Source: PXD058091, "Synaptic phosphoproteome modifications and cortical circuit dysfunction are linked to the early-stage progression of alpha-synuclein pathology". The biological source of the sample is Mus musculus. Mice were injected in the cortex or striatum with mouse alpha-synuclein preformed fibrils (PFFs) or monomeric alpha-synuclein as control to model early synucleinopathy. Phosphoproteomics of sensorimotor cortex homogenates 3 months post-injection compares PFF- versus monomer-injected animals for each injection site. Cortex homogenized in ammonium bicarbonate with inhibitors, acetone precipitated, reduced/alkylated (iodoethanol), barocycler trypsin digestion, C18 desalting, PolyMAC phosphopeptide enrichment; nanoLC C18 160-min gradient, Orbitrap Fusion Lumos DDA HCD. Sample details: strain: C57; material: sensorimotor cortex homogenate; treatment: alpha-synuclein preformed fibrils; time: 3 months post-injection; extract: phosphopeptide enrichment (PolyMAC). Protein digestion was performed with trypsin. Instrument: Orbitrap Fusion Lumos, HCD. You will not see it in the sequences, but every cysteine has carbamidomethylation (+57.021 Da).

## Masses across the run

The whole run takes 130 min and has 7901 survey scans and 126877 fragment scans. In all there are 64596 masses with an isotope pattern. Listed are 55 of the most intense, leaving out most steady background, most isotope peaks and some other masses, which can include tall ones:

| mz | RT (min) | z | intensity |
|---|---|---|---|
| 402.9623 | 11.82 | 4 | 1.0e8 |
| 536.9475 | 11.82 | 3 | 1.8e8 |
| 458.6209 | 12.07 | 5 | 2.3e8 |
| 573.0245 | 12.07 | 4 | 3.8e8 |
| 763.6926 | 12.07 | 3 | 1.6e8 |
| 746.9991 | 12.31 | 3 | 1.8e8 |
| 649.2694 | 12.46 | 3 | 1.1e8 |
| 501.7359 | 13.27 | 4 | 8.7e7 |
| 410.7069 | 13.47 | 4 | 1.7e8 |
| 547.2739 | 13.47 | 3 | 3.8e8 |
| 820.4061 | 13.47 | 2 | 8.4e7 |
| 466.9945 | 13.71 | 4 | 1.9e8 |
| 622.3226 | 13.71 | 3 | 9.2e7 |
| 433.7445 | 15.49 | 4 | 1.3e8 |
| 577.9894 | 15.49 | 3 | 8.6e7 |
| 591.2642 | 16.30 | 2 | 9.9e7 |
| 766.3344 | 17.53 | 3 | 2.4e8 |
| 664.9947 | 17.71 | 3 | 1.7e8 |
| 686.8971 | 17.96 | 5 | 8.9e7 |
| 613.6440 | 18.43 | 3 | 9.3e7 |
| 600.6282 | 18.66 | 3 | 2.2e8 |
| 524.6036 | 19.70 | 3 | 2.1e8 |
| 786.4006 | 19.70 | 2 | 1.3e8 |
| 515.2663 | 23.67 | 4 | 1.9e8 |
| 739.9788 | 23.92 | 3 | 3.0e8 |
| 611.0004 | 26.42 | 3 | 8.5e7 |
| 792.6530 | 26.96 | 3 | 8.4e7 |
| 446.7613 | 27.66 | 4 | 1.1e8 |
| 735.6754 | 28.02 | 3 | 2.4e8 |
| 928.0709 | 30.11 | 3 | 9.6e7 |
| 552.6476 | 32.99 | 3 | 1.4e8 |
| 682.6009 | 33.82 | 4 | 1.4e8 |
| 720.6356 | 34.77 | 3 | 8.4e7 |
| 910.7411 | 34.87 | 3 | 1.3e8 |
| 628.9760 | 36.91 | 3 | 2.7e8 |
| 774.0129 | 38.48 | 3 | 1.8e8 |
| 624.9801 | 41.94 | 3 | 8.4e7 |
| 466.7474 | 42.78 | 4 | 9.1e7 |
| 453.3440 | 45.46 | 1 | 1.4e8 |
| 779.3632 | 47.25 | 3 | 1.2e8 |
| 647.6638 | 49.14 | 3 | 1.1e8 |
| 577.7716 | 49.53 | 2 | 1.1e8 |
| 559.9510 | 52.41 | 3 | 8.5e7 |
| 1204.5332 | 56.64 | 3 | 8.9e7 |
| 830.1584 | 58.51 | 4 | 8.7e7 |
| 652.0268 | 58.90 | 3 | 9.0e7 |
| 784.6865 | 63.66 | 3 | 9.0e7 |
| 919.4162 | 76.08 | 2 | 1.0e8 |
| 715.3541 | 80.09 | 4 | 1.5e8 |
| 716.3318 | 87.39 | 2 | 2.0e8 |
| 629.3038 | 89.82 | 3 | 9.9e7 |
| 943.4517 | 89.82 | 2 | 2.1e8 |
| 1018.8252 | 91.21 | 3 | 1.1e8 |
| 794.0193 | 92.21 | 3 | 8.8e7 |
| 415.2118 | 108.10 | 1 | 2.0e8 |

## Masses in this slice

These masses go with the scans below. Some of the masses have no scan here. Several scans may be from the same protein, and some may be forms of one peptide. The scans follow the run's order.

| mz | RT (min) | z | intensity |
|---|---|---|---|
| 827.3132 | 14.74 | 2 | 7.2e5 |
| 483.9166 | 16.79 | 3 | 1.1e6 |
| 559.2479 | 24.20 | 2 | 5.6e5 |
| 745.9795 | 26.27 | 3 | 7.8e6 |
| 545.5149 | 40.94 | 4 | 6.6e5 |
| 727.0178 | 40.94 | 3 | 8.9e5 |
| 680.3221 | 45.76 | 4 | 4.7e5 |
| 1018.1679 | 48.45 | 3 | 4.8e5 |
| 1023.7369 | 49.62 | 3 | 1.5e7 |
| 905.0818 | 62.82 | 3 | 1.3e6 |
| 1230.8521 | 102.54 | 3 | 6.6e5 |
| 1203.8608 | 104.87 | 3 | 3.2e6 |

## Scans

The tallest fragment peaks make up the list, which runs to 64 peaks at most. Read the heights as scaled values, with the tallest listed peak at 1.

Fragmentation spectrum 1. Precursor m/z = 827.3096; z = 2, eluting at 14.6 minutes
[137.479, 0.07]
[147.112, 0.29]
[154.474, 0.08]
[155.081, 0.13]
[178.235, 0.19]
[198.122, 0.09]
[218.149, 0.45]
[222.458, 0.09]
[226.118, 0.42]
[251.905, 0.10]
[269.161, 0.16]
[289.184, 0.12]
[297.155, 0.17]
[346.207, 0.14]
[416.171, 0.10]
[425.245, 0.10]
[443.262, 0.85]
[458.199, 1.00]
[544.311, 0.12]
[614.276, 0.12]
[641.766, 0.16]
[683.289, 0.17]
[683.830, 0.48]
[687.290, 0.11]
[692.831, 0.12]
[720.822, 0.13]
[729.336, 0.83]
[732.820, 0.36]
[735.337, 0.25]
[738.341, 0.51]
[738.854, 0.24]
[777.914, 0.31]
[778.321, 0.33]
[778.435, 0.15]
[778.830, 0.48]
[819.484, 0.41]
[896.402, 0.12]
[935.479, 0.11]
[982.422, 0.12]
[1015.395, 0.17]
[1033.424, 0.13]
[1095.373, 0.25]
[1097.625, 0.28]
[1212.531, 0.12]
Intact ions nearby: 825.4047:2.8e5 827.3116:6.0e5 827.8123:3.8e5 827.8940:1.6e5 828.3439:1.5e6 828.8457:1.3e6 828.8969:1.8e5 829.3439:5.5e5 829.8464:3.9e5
Annotated peaks:
147.112: y1 +K
218.149: y2 +A
289.184: y3 +A
346.207: y4 +G
443.262: y5 +P
544.311: y6 +T
641.766: y12-H3PO4++
614.276: b5-H3PO4
778.321: precursor-H3PO4++
226.118: internal PGA
297.155: internal PGAA
778.830: precursor-H3PO4++ 13C
Ranking: {"LCS[Phospho]RDS[Phospho]ACTPGAAK": "likely, 70%", "LCS[Phospho]RDSACT[Phospho]PGAAK": "long shot, 25%"}
The peaks do not settle the modification site.
Protein: Potassium/sodium hyperpolarization-activated cyclic nucleotide-gated channel 2 (Hcn2, O88703)

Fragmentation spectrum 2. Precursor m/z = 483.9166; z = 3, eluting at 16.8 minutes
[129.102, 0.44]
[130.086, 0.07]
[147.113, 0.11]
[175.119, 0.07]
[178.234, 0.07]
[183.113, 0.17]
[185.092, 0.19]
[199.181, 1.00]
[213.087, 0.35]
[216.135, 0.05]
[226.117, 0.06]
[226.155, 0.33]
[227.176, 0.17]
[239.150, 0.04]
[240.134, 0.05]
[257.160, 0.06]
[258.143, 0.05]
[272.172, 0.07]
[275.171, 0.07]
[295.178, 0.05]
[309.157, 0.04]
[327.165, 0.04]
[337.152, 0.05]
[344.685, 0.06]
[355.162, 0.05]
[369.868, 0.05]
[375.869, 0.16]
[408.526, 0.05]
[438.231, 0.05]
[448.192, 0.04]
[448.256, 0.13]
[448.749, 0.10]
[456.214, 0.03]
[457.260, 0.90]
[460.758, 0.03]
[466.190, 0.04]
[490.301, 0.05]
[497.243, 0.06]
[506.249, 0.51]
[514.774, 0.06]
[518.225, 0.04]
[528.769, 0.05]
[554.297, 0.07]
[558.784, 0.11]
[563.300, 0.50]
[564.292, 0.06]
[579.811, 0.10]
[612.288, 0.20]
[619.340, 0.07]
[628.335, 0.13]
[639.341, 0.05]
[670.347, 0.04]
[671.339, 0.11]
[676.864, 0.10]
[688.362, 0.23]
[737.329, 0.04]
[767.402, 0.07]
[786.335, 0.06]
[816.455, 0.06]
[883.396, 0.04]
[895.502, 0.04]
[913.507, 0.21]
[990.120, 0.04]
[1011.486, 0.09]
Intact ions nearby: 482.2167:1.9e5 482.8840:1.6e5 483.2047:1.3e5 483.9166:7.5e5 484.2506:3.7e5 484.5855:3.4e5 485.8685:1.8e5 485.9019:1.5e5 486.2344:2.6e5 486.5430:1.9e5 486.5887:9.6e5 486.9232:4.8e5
Annotated peaks:
147.113: y1 +K
275.171: y2 +Q
490.301: y4 +SK
619.340: y5 +E
786.335: y6 +S[Phospho]
1011.486: y8 +PK
506.249: y8++
612.288: y10++ +PD
408.526: y10+++
227.176: b2 +LI
129.102: y1-H2O
130.086: y1-NH3
257.160: y2-H2O
258.143: y2-NH3
688.362: y6-H3PO4
344.685: y6-H3PO4++
816.455: y7-H3PO4
913.507: y8-H3PO4
457.260: y8-H3PO4++
497.243: y8-H2O++
514.774: y9-H3PO4++
563.300: y10-H3PO4++
199.181: a2
185.092: internal PD-CO
213.087: internal PD
216.135: internal SK
226.155: internal PK
Ranking: {"LIPDPKS[Phospho]ESKQK": "near certain, 98%"}
Protein: Protein kinase C beta type (Prkcb, P68404)

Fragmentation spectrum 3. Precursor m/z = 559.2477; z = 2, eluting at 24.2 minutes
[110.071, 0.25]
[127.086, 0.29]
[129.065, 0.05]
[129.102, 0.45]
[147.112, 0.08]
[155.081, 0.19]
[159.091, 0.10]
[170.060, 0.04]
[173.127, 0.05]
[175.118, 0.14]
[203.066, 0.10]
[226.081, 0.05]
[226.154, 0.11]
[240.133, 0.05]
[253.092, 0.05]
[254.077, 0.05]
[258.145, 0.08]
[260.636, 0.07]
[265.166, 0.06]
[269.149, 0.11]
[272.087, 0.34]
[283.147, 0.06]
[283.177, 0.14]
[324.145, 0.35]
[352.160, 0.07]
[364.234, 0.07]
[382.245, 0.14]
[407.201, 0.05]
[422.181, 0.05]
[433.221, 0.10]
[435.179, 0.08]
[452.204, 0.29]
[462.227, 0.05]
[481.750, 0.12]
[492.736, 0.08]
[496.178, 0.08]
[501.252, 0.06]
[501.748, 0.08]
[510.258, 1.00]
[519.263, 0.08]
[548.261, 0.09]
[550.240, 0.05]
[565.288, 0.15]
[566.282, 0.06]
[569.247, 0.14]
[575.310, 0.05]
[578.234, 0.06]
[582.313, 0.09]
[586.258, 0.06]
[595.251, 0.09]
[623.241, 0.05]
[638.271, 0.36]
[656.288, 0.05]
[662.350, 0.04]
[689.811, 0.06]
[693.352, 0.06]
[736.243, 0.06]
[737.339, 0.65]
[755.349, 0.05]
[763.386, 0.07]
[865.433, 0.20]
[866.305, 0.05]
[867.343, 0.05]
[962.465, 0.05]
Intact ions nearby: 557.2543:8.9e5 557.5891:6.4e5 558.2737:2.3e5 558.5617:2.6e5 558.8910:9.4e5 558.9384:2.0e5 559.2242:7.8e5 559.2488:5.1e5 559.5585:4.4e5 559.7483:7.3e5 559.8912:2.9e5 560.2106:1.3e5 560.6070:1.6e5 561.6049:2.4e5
Annotated peaks:
175.118: y1 +R
422.181: y3 +SC
569.247: y4 +F
736.243: y5 +S[Phospho]
155.081: b2 +GP
283.177: b3 +K
382.245: b4 +V
638.271: y5-H3PO4
737.339: y6-H3PO4
865.433: y7-H3PO4
433.221: y7-H3PO4++
481.750: y8-H3PO4++
265.166: b3-H2O
364.234: b4-H2O
127.086: a2
510.258: precursor-H3PO4++
550.240: precursor-H2O++
226.154: internal PK
Ranking: {"GPKVS[Phospho]FSCR": "near certain, 99%"}
Protein: Potassium/sodium hyperpolarization-activated cyclic nucleotide-gated channel 2 (Hcn2, O88703)

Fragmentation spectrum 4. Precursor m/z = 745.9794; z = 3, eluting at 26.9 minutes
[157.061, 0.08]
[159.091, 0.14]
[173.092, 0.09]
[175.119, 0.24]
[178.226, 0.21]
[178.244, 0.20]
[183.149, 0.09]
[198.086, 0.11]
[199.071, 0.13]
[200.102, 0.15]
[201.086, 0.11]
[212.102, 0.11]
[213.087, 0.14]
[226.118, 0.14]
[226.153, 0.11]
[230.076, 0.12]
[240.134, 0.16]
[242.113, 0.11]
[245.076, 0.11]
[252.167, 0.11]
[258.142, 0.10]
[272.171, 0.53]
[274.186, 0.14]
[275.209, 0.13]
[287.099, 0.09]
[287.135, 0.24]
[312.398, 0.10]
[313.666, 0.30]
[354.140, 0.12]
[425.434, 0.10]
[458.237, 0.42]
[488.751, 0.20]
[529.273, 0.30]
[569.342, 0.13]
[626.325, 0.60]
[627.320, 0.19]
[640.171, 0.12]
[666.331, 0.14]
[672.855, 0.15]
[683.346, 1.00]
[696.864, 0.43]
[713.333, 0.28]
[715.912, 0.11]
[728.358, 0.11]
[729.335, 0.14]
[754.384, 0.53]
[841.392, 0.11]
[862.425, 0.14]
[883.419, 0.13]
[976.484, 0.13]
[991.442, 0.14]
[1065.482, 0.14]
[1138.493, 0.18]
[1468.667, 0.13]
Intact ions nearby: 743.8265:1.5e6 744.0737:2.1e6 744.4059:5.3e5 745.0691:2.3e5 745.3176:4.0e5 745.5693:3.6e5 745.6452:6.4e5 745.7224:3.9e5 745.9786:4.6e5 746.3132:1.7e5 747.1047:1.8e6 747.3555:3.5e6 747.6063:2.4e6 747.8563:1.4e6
Annotated peaks:
175.119: y1 +R
272.171: y2 +P
458.237: y4 +GE
529.273: y5 +A
626.325: y6 +P
313.666: y6++
683.346: y7 +G
754.384: y8 +A
883.419: y9 +E
200.102: b3 +GAA
287.135: b4 +S
173.092: internal AE-CO
201.086: internal AE
226.118: internal AGP
242.113: internal SGP
Ranking: {"GAASGPSAAEEAGS[Phospho]EEAGPAGEPR as its M+1 isotope": "likely, 70%", "GAASGPS[Phospho]AAEEAGSEEAGPAGEPR as its M+1 isotope": "long shot, 20%"}
The peaks do not settle the modification site.
Protein: Potassium/sodium hyperpolarization-activated cyclic nucleotide-gated channel 2 (Hcn2, O88703)

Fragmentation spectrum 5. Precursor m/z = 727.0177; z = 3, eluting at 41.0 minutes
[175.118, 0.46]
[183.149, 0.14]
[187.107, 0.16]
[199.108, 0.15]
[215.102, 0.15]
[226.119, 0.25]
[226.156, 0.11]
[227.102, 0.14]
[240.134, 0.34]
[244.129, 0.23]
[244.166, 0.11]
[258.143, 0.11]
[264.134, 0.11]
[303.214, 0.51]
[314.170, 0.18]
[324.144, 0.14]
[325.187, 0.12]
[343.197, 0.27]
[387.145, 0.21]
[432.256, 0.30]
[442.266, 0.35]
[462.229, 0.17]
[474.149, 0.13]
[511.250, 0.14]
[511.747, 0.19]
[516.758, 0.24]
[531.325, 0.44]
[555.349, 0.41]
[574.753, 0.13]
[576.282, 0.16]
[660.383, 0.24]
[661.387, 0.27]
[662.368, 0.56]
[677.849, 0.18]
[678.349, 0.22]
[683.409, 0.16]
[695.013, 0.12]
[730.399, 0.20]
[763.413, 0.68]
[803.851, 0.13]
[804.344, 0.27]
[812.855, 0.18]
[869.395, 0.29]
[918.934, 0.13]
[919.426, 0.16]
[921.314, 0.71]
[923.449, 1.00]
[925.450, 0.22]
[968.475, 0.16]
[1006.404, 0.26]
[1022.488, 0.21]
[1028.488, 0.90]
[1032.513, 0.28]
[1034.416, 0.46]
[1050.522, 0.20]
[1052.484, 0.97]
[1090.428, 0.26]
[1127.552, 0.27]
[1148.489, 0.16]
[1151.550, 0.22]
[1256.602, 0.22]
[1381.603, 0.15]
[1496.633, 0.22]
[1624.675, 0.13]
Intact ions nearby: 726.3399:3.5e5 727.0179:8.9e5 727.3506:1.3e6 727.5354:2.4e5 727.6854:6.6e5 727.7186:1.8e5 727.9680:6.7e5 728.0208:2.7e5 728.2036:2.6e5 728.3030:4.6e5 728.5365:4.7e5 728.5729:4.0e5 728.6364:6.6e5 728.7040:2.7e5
Annotated peaks:
175.118: y1 +R
303.214: y2 +K
432.256: y3 +E
531.325: y4 +V
662.368: y5 +M
763.413: y6 +T
923.449: y7 +C
462.229: y7++
1052.484: y8 +E
1151.550: y9 +V
576.282: y9++
1381.603: y11 +DD
1496.633: y12 +D
1624.675: y13 +Q
812.855: y13++
869.395: y14++ +I
918.934: y15++ +V
244.129: b2 +KD
343.197: b3 +V
442.266: b4 +V
555.349: b5 +I
683.409: b6 +Q
1028.488: b9 +DDD
1127.552: b10 +V
1256.602: b11 +E
803.851: y13-H2O++
804.344: y13-NH3++
226.119: b2-H2O
227.102: b2-NH3
325.187: b3-H2O
187.107: internal DV-CO
215.102: internal DV
240.134: internal EK-H2O
258.143: internal EK
314.170: internal DVV
474.149: internal QDDD
Ranking: {"KDVVIQDDDVECTMVEKR": "near certain, 99%"}
Protein: Protein kinase C beta type (Prkcb, P68404) (or a close relative)

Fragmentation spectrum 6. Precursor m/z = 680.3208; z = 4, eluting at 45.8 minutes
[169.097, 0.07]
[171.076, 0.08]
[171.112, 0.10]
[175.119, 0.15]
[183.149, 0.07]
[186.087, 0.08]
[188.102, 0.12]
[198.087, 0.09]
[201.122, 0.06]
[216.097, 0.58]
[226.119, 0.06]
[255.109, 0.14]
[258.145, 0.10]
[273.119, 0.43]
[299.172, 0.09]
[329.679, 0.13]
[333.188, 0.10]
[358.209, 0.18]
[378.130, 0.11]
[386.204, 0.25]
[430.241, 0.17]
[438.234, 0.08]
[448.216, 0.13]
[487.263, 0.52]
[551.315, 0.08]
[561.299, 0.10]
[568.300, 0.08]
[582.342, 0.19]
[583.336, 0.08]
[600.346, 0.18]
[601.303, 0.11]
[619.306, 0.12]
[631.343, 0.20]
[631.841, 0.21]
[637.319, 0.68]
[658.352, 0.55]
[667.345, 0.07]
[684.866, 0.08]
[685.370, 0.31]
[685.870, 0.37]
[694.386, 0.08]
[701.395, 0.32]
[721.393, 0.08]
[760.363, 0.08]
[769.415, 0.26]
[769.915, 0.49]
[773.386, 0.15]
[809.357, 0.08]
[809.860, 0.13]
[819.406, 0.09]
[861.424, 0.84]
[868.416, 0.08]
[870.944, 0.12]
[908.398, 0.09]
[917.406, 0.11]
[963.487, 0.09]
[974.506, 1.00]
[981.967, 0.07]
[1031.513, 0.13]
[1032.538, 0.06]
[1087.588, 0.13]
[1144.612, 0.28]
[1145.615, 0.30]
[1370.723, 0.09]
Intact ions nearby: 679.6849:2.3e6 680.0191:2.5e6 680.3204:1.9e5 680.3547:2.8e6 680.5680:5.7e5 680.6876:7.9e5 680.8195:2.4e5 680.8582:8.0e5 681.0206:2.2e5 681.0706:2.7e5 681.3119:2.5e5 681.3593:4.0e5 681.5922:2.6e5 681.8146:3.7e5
Annotated peaks:
175.119: y1 +R
333.188: y3 +SA
448.216: y4 +D
561.299: y5 +L
658.352: y6 +P
329.679: y6++
773.386: y7 +D
809.357: b16++
216.097: y4-NH3++
226.119: b3-H3PO4
760.363: b16-H3PO4++
981.967: b21-H3PO4++
809.860: b16++ 13C
Ranking: {"T[Phospho]AAPSPDRRDSASPGAASGLDPLDSAR": "long shot, 35%", "TAAPSPDRRDSAS[Phospho]PGAASGLDPLDSAR": "long shot, 30%", "TAAPS[Phospho]PDRRDSASPGAASGLDPLDSAR": "long shot, 20%", "TAAPSPDRRDS[Phospho]ASPGAASGLDPLDSAR": "long shot, 5%"}
The peaks do not settle the modification site.
Protein: Potassium/sodium hyperpolarization-activated cyclic nucleotide-gated channel 2 (Hcn2, O88703)
Probable co-eluting peptide: NTGIICTIGPASR [z=2] - b3 273.119, b4 386.204, y4 430.241, y5 487.263, y6 600.346, y7 701.395, y8 861.424, y9 974.506, y10 1087.588, y11 1144.612

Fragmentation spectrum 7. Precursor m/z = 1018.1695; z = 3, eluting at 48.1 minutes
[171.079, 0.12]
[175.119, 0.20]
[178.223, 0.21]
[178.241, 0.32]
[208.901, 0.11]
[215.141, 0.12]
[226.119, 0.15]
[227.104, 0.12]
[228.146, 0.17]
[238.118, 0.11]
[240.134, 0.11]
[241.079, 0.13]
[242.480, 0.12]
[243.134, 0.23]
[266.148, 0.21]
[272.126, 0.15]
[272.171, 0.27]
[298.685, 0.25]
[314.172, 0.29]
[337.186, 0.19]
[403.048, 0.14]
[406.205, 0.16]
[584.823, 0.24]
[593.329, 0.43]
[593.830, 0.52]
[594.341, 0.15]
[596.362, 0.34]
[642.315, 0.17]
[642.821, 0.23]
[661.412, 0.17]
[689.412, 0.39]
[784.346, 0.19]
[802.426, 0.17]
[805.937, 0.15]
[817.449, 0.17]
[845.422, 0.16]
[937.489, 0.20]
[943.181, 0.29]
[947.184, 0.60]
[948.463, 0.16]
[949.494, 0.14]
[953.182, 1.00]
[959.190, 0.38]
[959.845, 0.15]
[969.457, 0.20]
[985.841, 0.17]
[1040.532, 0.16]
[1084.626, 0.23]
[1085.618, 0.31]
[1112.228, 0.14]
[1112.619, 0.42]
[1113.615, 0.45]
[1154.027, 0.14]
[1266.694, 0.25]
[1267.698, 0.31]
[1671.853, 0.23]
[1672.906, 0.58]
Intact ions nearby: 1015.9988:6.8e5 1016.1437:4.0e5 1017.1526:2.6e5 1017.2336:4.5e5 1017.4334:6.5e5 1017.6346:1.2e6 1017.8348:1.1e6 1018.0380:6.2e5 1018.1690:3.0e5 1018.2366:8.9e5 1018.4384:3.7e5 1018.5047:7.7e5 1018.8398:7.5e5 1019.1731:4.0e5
Annotated peaks:
175.119: y1 +R
272.171: y2 +P
596.362: y5 +PRA
298.685: y5++
642.315: y12++
228.146: b2 +RA
689.412: b7
1112.619: b12
1266.694: b14 +PG
593.329: y12-H3PO4++
661.412: a7
1084.626: a12
240.134: internal PAA
266.148: internal APP
337.186: internal PPAA
593.830: y12-H3PO4++ 13C
642.821: y12++ 13C
1113.615: b12 13C
1267.698: b14 13C
Ranking: {"RAPPGPLPPAASPGPPAAS[Phospho]PPAAPSS[Phospho]PRAPR": "likely, 80%", "RAPPGPLPPAASPGPPAAS[Phospho]PPAAPS[Phospho]SPRAPR": "long shot, 5%"}
The peaks do not settle the modification site.
Protein: Potassium/sodium hyperpolarization-activated cyclic nucleotide-gated channel 2 (Hcn2, O88703)

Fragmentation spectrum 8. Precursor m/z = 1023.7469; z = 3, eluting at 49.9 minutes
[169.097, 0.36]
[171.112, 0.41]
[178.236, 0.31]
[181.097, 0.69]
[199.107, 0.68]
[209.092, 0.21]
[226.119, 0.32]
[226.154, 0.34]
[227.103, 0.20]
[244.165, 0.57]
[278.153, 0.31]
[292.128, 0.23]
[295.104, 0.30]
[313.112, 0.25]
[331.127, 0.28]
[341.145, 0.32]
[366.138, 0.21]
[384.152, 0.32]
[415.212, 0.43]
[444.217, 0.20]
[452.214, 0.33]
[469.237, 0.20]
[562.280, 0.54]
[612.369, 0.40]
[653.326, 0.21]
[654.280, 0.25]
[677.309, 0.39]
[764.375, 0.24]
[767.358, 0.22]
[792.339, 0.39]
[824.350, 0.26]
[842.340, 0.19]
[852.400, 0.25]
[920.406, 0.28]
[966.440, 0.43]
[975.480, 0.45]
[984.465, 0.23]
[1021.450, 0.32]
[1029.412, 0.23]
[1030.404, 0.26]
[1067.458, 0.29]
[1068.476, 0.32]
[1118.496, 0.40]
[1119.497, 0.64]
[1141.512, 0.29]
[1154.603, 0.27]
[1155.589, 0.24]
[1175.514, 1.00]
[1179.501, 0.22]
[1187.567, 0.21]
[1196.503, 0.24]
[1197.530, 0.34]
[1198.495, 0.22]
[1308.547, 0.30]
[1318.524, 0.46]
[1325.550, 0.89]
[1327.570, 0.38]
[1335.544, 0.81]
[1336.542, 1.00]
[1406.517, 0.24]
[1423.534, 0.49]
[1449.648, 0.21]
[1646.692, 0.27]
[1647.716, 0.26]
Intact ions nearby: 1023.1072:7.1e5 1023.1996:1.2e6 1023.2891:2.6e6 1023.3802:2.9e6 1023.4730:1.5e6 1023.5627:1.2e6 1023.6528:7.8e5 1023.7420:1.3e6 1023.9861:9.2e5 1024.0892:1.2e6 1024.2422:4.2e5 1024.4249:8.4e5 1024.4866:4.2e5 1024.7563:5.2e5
Annotated peaks:
278.153: y2 +MK
415.212: y3 +H
562.280: y4 +F
677.309: y5 +D
792.339: y6 +D
920.406: y7 +Q
1021.450: y8 +T
1118.496: y9 +P
1175.514: y10 +G
1335.544: y11 +C
226.154: b2 +KP
469.237: b4 +EN
653.326: b6 +PS
1423.534: b12
1318.524: y11-NH3
169.097: b3-H2O++
452.214: b4-NH3
226.119: b4-H2O++
1067.458: b10-H3PO4
1196.503: b11-H3PO4
1325.550: b12-H3PO4
1406.517: b12-NH3
171.112: internal PT-CO
181.097: internal PT-H2O
199.107: internal PT
209.092: internal PE-H2O
227.103: internal PE
341.145: internal PEN
1336.542: y11 13C
Ranking: {"KPENPSES[Phospho]DTEEPTICGPTQDDFHMK": "toss-up, 60%", "KPENPSESDT[Phospho]EEPTICGPTQDDFHMK": "long shot, 15%", "KPENPS[Phospho]ESDTEEPTICGPTQDDFHMK": "long shot, 10%"}
The peaks do not settle the modification site.
Protein: Protein SAAL1 (Saal1, Q9D2C2)

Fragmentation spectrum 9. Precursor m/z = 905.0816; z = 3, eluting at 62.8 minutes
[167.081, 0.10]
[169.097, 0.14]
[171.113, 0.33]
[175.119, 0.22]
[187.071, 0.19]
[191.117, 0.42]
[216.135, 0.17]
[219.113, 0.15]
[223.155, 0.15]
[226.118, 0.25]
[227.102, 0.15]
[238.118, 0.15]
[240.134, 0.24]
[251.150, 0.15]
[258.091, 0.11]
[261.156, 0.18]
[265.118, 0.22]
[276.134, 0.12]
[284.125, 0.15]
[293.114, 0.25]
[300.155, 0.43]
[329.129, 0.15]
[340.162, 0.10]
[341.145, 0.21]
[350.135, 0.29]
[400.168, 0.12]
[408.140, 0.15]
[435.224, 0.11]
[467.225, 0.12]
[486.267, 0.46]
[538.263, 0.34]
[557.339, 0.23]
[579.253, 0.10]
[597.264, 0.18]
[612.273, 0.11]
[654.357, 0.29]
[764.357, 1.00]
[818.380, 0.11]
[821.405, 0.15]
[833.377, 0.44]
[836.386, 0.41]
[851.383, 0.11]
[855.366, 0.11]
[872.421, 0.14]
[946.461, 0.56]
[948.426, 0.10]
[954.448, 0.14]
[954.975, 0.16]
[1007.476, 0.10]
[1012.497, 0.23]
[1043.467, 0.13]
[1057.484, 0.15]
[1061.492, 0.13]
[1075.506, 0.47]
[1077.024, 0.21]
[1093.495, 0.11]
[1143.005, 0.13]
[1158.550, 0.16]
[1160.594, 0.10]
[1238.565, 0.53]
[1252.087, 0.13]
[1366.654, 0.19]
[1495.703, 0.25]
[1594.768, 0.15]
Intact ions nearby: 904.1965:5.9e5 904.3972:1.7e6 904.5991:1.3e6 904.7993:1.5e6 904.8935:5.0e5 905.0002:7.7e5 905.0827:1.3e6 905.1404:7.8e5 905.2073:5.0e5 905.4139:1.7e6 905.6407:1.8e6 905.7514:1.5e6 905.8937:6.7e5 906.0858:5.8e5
Annotated peaks:
175.119: y1 +R
467.225: y3 +YE
538.263: y4 +A
764.357: y6 +PE
954.448: y15++
1061.492: y17++ +DV
171.113: b2 +LG
300.155: b3 +E
833.377: y7-H3PO4
946.461: y8-H3PO4
1075.506: y9-H3PO4
1238.565: y10-H3PO4
1366.654: y11-H3PO4
1495.703: y12-H3PO4
1594.768: y13-H3PO4
1012.497: y17-H3PO4++
1077.024: y18-H3PO4++
1158.550: y19-H3PO4++
872.421: precursor-H3PO4+++
187.071: internal GE
216.135: internal SK
227.102: internal PE
265.118: internal EY-CO
293.114: internal EY
350.135: internal GEY
408.140: internal YED
Ranking: {"LGEYEDVSKVEKYEIS[Phospho]PEAYER": "near certain, 99%"}
Protein: Tubulin-folding cofactor B (Tbcb, Q9D1E6)

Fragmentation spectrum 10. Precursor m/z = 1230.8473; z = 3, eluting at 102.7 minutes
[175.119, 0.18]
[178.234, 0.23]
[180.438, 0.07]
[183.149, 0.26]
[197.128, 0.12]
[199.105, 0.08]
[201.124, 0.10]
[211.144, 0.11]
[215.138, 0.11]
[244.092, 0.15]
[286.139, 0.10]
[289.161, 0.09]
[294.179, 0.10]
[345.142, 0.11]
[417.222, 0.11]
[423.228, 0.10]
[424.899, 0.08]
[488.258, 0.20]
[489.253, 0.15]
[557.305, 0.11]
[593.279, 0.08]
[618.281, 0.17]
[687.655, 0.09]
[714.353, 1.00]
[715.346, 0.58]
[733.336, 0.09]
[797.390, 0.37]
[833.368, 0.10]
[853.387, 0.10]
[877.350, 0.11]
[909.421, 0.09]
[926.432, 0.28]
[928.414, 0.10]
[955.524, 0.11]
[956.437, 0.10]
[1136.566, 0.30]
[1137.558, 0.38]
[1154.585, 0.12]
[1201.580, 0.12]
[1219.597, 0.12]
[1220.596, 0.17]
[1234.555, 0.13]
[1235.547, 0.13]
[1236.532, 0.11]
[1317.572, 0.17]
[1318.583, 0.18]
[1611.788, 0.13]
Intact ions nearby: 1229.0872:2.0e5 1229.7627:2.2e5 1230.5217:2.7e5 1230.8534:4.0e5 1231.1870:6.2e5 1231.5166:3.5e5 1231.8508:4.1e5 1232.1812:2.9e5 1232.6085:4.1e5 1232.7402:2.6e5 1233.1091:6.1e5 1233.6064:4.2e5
Annotated peaks:
175.119: y1 +R
289.161: y2 +N
417.222: y3 +Q
488.258: y4 +A
714.353: y6 +PE
1234.555: y10
215.138: b2 +LT
853.387: b7
797.390: y7-H3PO4
877.350: y7-H2O
926.432: y8-H3PO4
1136.566: y10-H3PO4
1317.572: y11-H3PO4
197.128: b2-H2O
183.149: internal PI-CO
211.144: internal PI
244.092: internal QD
286.139: internal LGD
345.142: internal SQE
1318.583: y11-H3PO4 13C
Ranking: {"LTYSQEMCDNIQDMLGDLFT[Phospho]PIET[Phospho]PEAQNR as its M+1 isotope": "very likely, 90%"}
Protein: Syntaxin-binding protein 5-like (Stxbp5l, Q5DQR4)

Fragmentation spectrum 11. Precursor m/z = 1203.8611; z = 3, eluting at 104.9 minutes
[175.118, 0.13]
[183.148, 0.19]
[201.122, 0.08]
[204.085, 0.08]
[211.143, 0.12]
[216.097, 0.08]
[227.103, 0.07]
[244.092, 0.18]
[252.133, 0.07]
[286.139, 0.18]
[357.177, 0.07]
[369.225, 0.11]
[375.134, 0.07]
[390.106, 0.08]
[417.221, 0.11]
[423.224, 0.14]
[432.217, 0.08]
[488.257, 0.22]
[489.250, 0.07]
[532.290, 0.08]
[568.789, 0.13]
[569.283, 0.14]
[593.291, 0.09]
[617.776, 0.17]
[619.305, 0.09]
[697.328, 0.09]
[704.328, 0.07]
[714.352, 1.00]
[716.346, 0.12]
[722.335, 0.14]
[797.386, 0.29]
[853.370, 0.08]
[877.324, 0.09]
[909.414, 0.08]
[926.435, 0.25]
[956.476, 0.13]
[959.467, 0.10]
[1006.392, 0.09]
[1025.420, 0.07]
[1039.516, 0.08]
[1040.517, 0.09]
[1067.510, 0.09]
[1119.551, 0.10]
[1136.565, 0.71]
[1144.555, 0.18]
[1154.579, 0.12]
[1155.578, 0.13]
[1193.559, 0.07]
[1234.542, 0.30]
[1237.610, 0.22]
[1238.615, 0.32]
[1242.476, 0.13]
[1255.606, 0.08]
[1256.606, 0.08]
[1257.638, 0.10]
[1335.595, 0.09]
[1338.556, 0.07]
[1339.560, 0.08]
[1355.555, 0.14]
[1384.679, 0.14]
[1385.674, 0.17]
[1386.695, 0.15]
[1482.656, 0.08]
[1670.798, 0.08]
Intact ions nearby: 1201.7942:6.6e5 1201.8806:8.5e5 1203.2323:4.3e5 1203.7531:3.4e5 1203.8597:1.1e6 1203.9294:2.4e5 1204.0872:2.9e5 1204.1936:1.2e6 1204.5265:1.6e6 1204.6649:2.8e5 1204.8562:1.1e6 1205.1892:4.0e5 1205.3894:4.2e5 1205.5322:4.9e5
Annotated peaks:
175.118: y1 +R
417.221: y3 +QN
488.257: y4 +A
714.352: y6 +PE
1234.542: y10
617.776: y10++
1335.595: y11 +T
1482.656: y12 +F
593.291: b5
722.335: b6 +E
853.370: b7 +M
1242.476: b10 +CDN
1355.555: b11 +I
697.328: y6-NH3
797.386: y7-H3PO4
926.435: y8-H3PO4
1006.392: y8-H2O
1039.516: y9-H3PO4
1136.565: y10-H3PO4
568.789: y10-H3PO4++
1237.610: y11-H3PO4
619.305: y11-H3PO4++
1384.679: y12-H3PO4
704.328: b6-H2O
183.148: internal PI-CO
211.143: internal PI
216.097: internal SQ
227.103: internal PE
244.092: internal QD
286.139: internal LGD
357.177: internal IQD
375.134: internal QDM
390.106: internal CDN
1040.517: y9-H3PO4 13C
1238.615: y11-H3PO4 13C
1385.674: y12-H3PO4 13C
Ranking: {"LTYSQEMCDNIQDMLGDLFTPIET[Phospho]PEAQNR": "near certain, 99%"}
Protein: Syntaxin-binding protein 5-like (Stxbp5l, Q5DQR4)

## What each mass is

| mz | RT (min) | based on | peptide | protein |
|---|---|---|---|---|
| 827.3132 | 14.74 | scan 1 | LCS[Phospho]RDS[Phospho]ACTPGAAK (site uncertain) | Hcn2 |
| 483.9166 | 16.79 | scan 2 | LIPDPKS[Phospho]ESKQK | Prkcb |
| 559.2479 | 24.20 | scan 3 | GPKVS[Phospho]FSCR | Hcn2 |
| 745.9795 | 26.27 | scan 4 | GAASGPSAAEEAGS[Phospho]EEAGPAGEPR as its M+1 isotope (site uncertain) | Hcn2 |
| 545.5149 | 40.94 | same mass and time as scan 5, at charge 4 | KDVVIQDDDVECTMVEKR | Prkcb (or a close relative) |
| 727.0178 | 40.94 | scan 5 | KDVVIQDDDVECTMVEKR | Prkcb (or a close relative) |
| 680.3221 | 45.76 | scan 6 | T[Phospho]AAPSPDRRDSASPGAASGLDPLDSAR (site uncertain) | Hcn2 |
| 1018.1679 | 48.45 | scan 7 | RAPPGPLPPAASPGPPAAS[Phospho]PPAAPSS[Phospho]PRAPR (site uncertain) | Hcn2 |
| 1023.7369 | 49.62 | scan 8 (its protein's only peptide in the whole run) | KPENPSES[Phospho]DTEEPTICGPTQDDFHMK (site uncertain) | Saal1 (rests on one peptide) |
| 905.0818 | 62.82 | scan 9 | LGEYEDVSKVEKYEIS[Phospho]PEAYER | Tbcb |
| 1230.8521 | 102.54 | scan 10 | LTYSQEMCDNIQDMLGDLFT[Phospho]PIET[Phospho]PEAQNR as its M+1 isotope | Stxbp5l |
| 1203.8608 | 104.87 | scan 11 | LTYSQEMCDNIQDMLGDLFTPIET[Phospho]PEAQNR | Stxbp5l |

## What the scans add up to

- Scans 1, 3, 4, 6 and 7: 5 peptides of Potassium/sodium hyperpolarization-activated cyclic nucleotide-gated channel 2 (Hcn2, O88703). These scans cover residues 62-75, 97-129, 732-762 and 830-856 of its 863 residues.
- Scans 2 and 5: 2 peptides of Protein kinase C beta type (Prkcb, P68404). These scans cover residues 200-211 and 375-392 of its 671 residues. 1 of the peptides could also come from a close relative.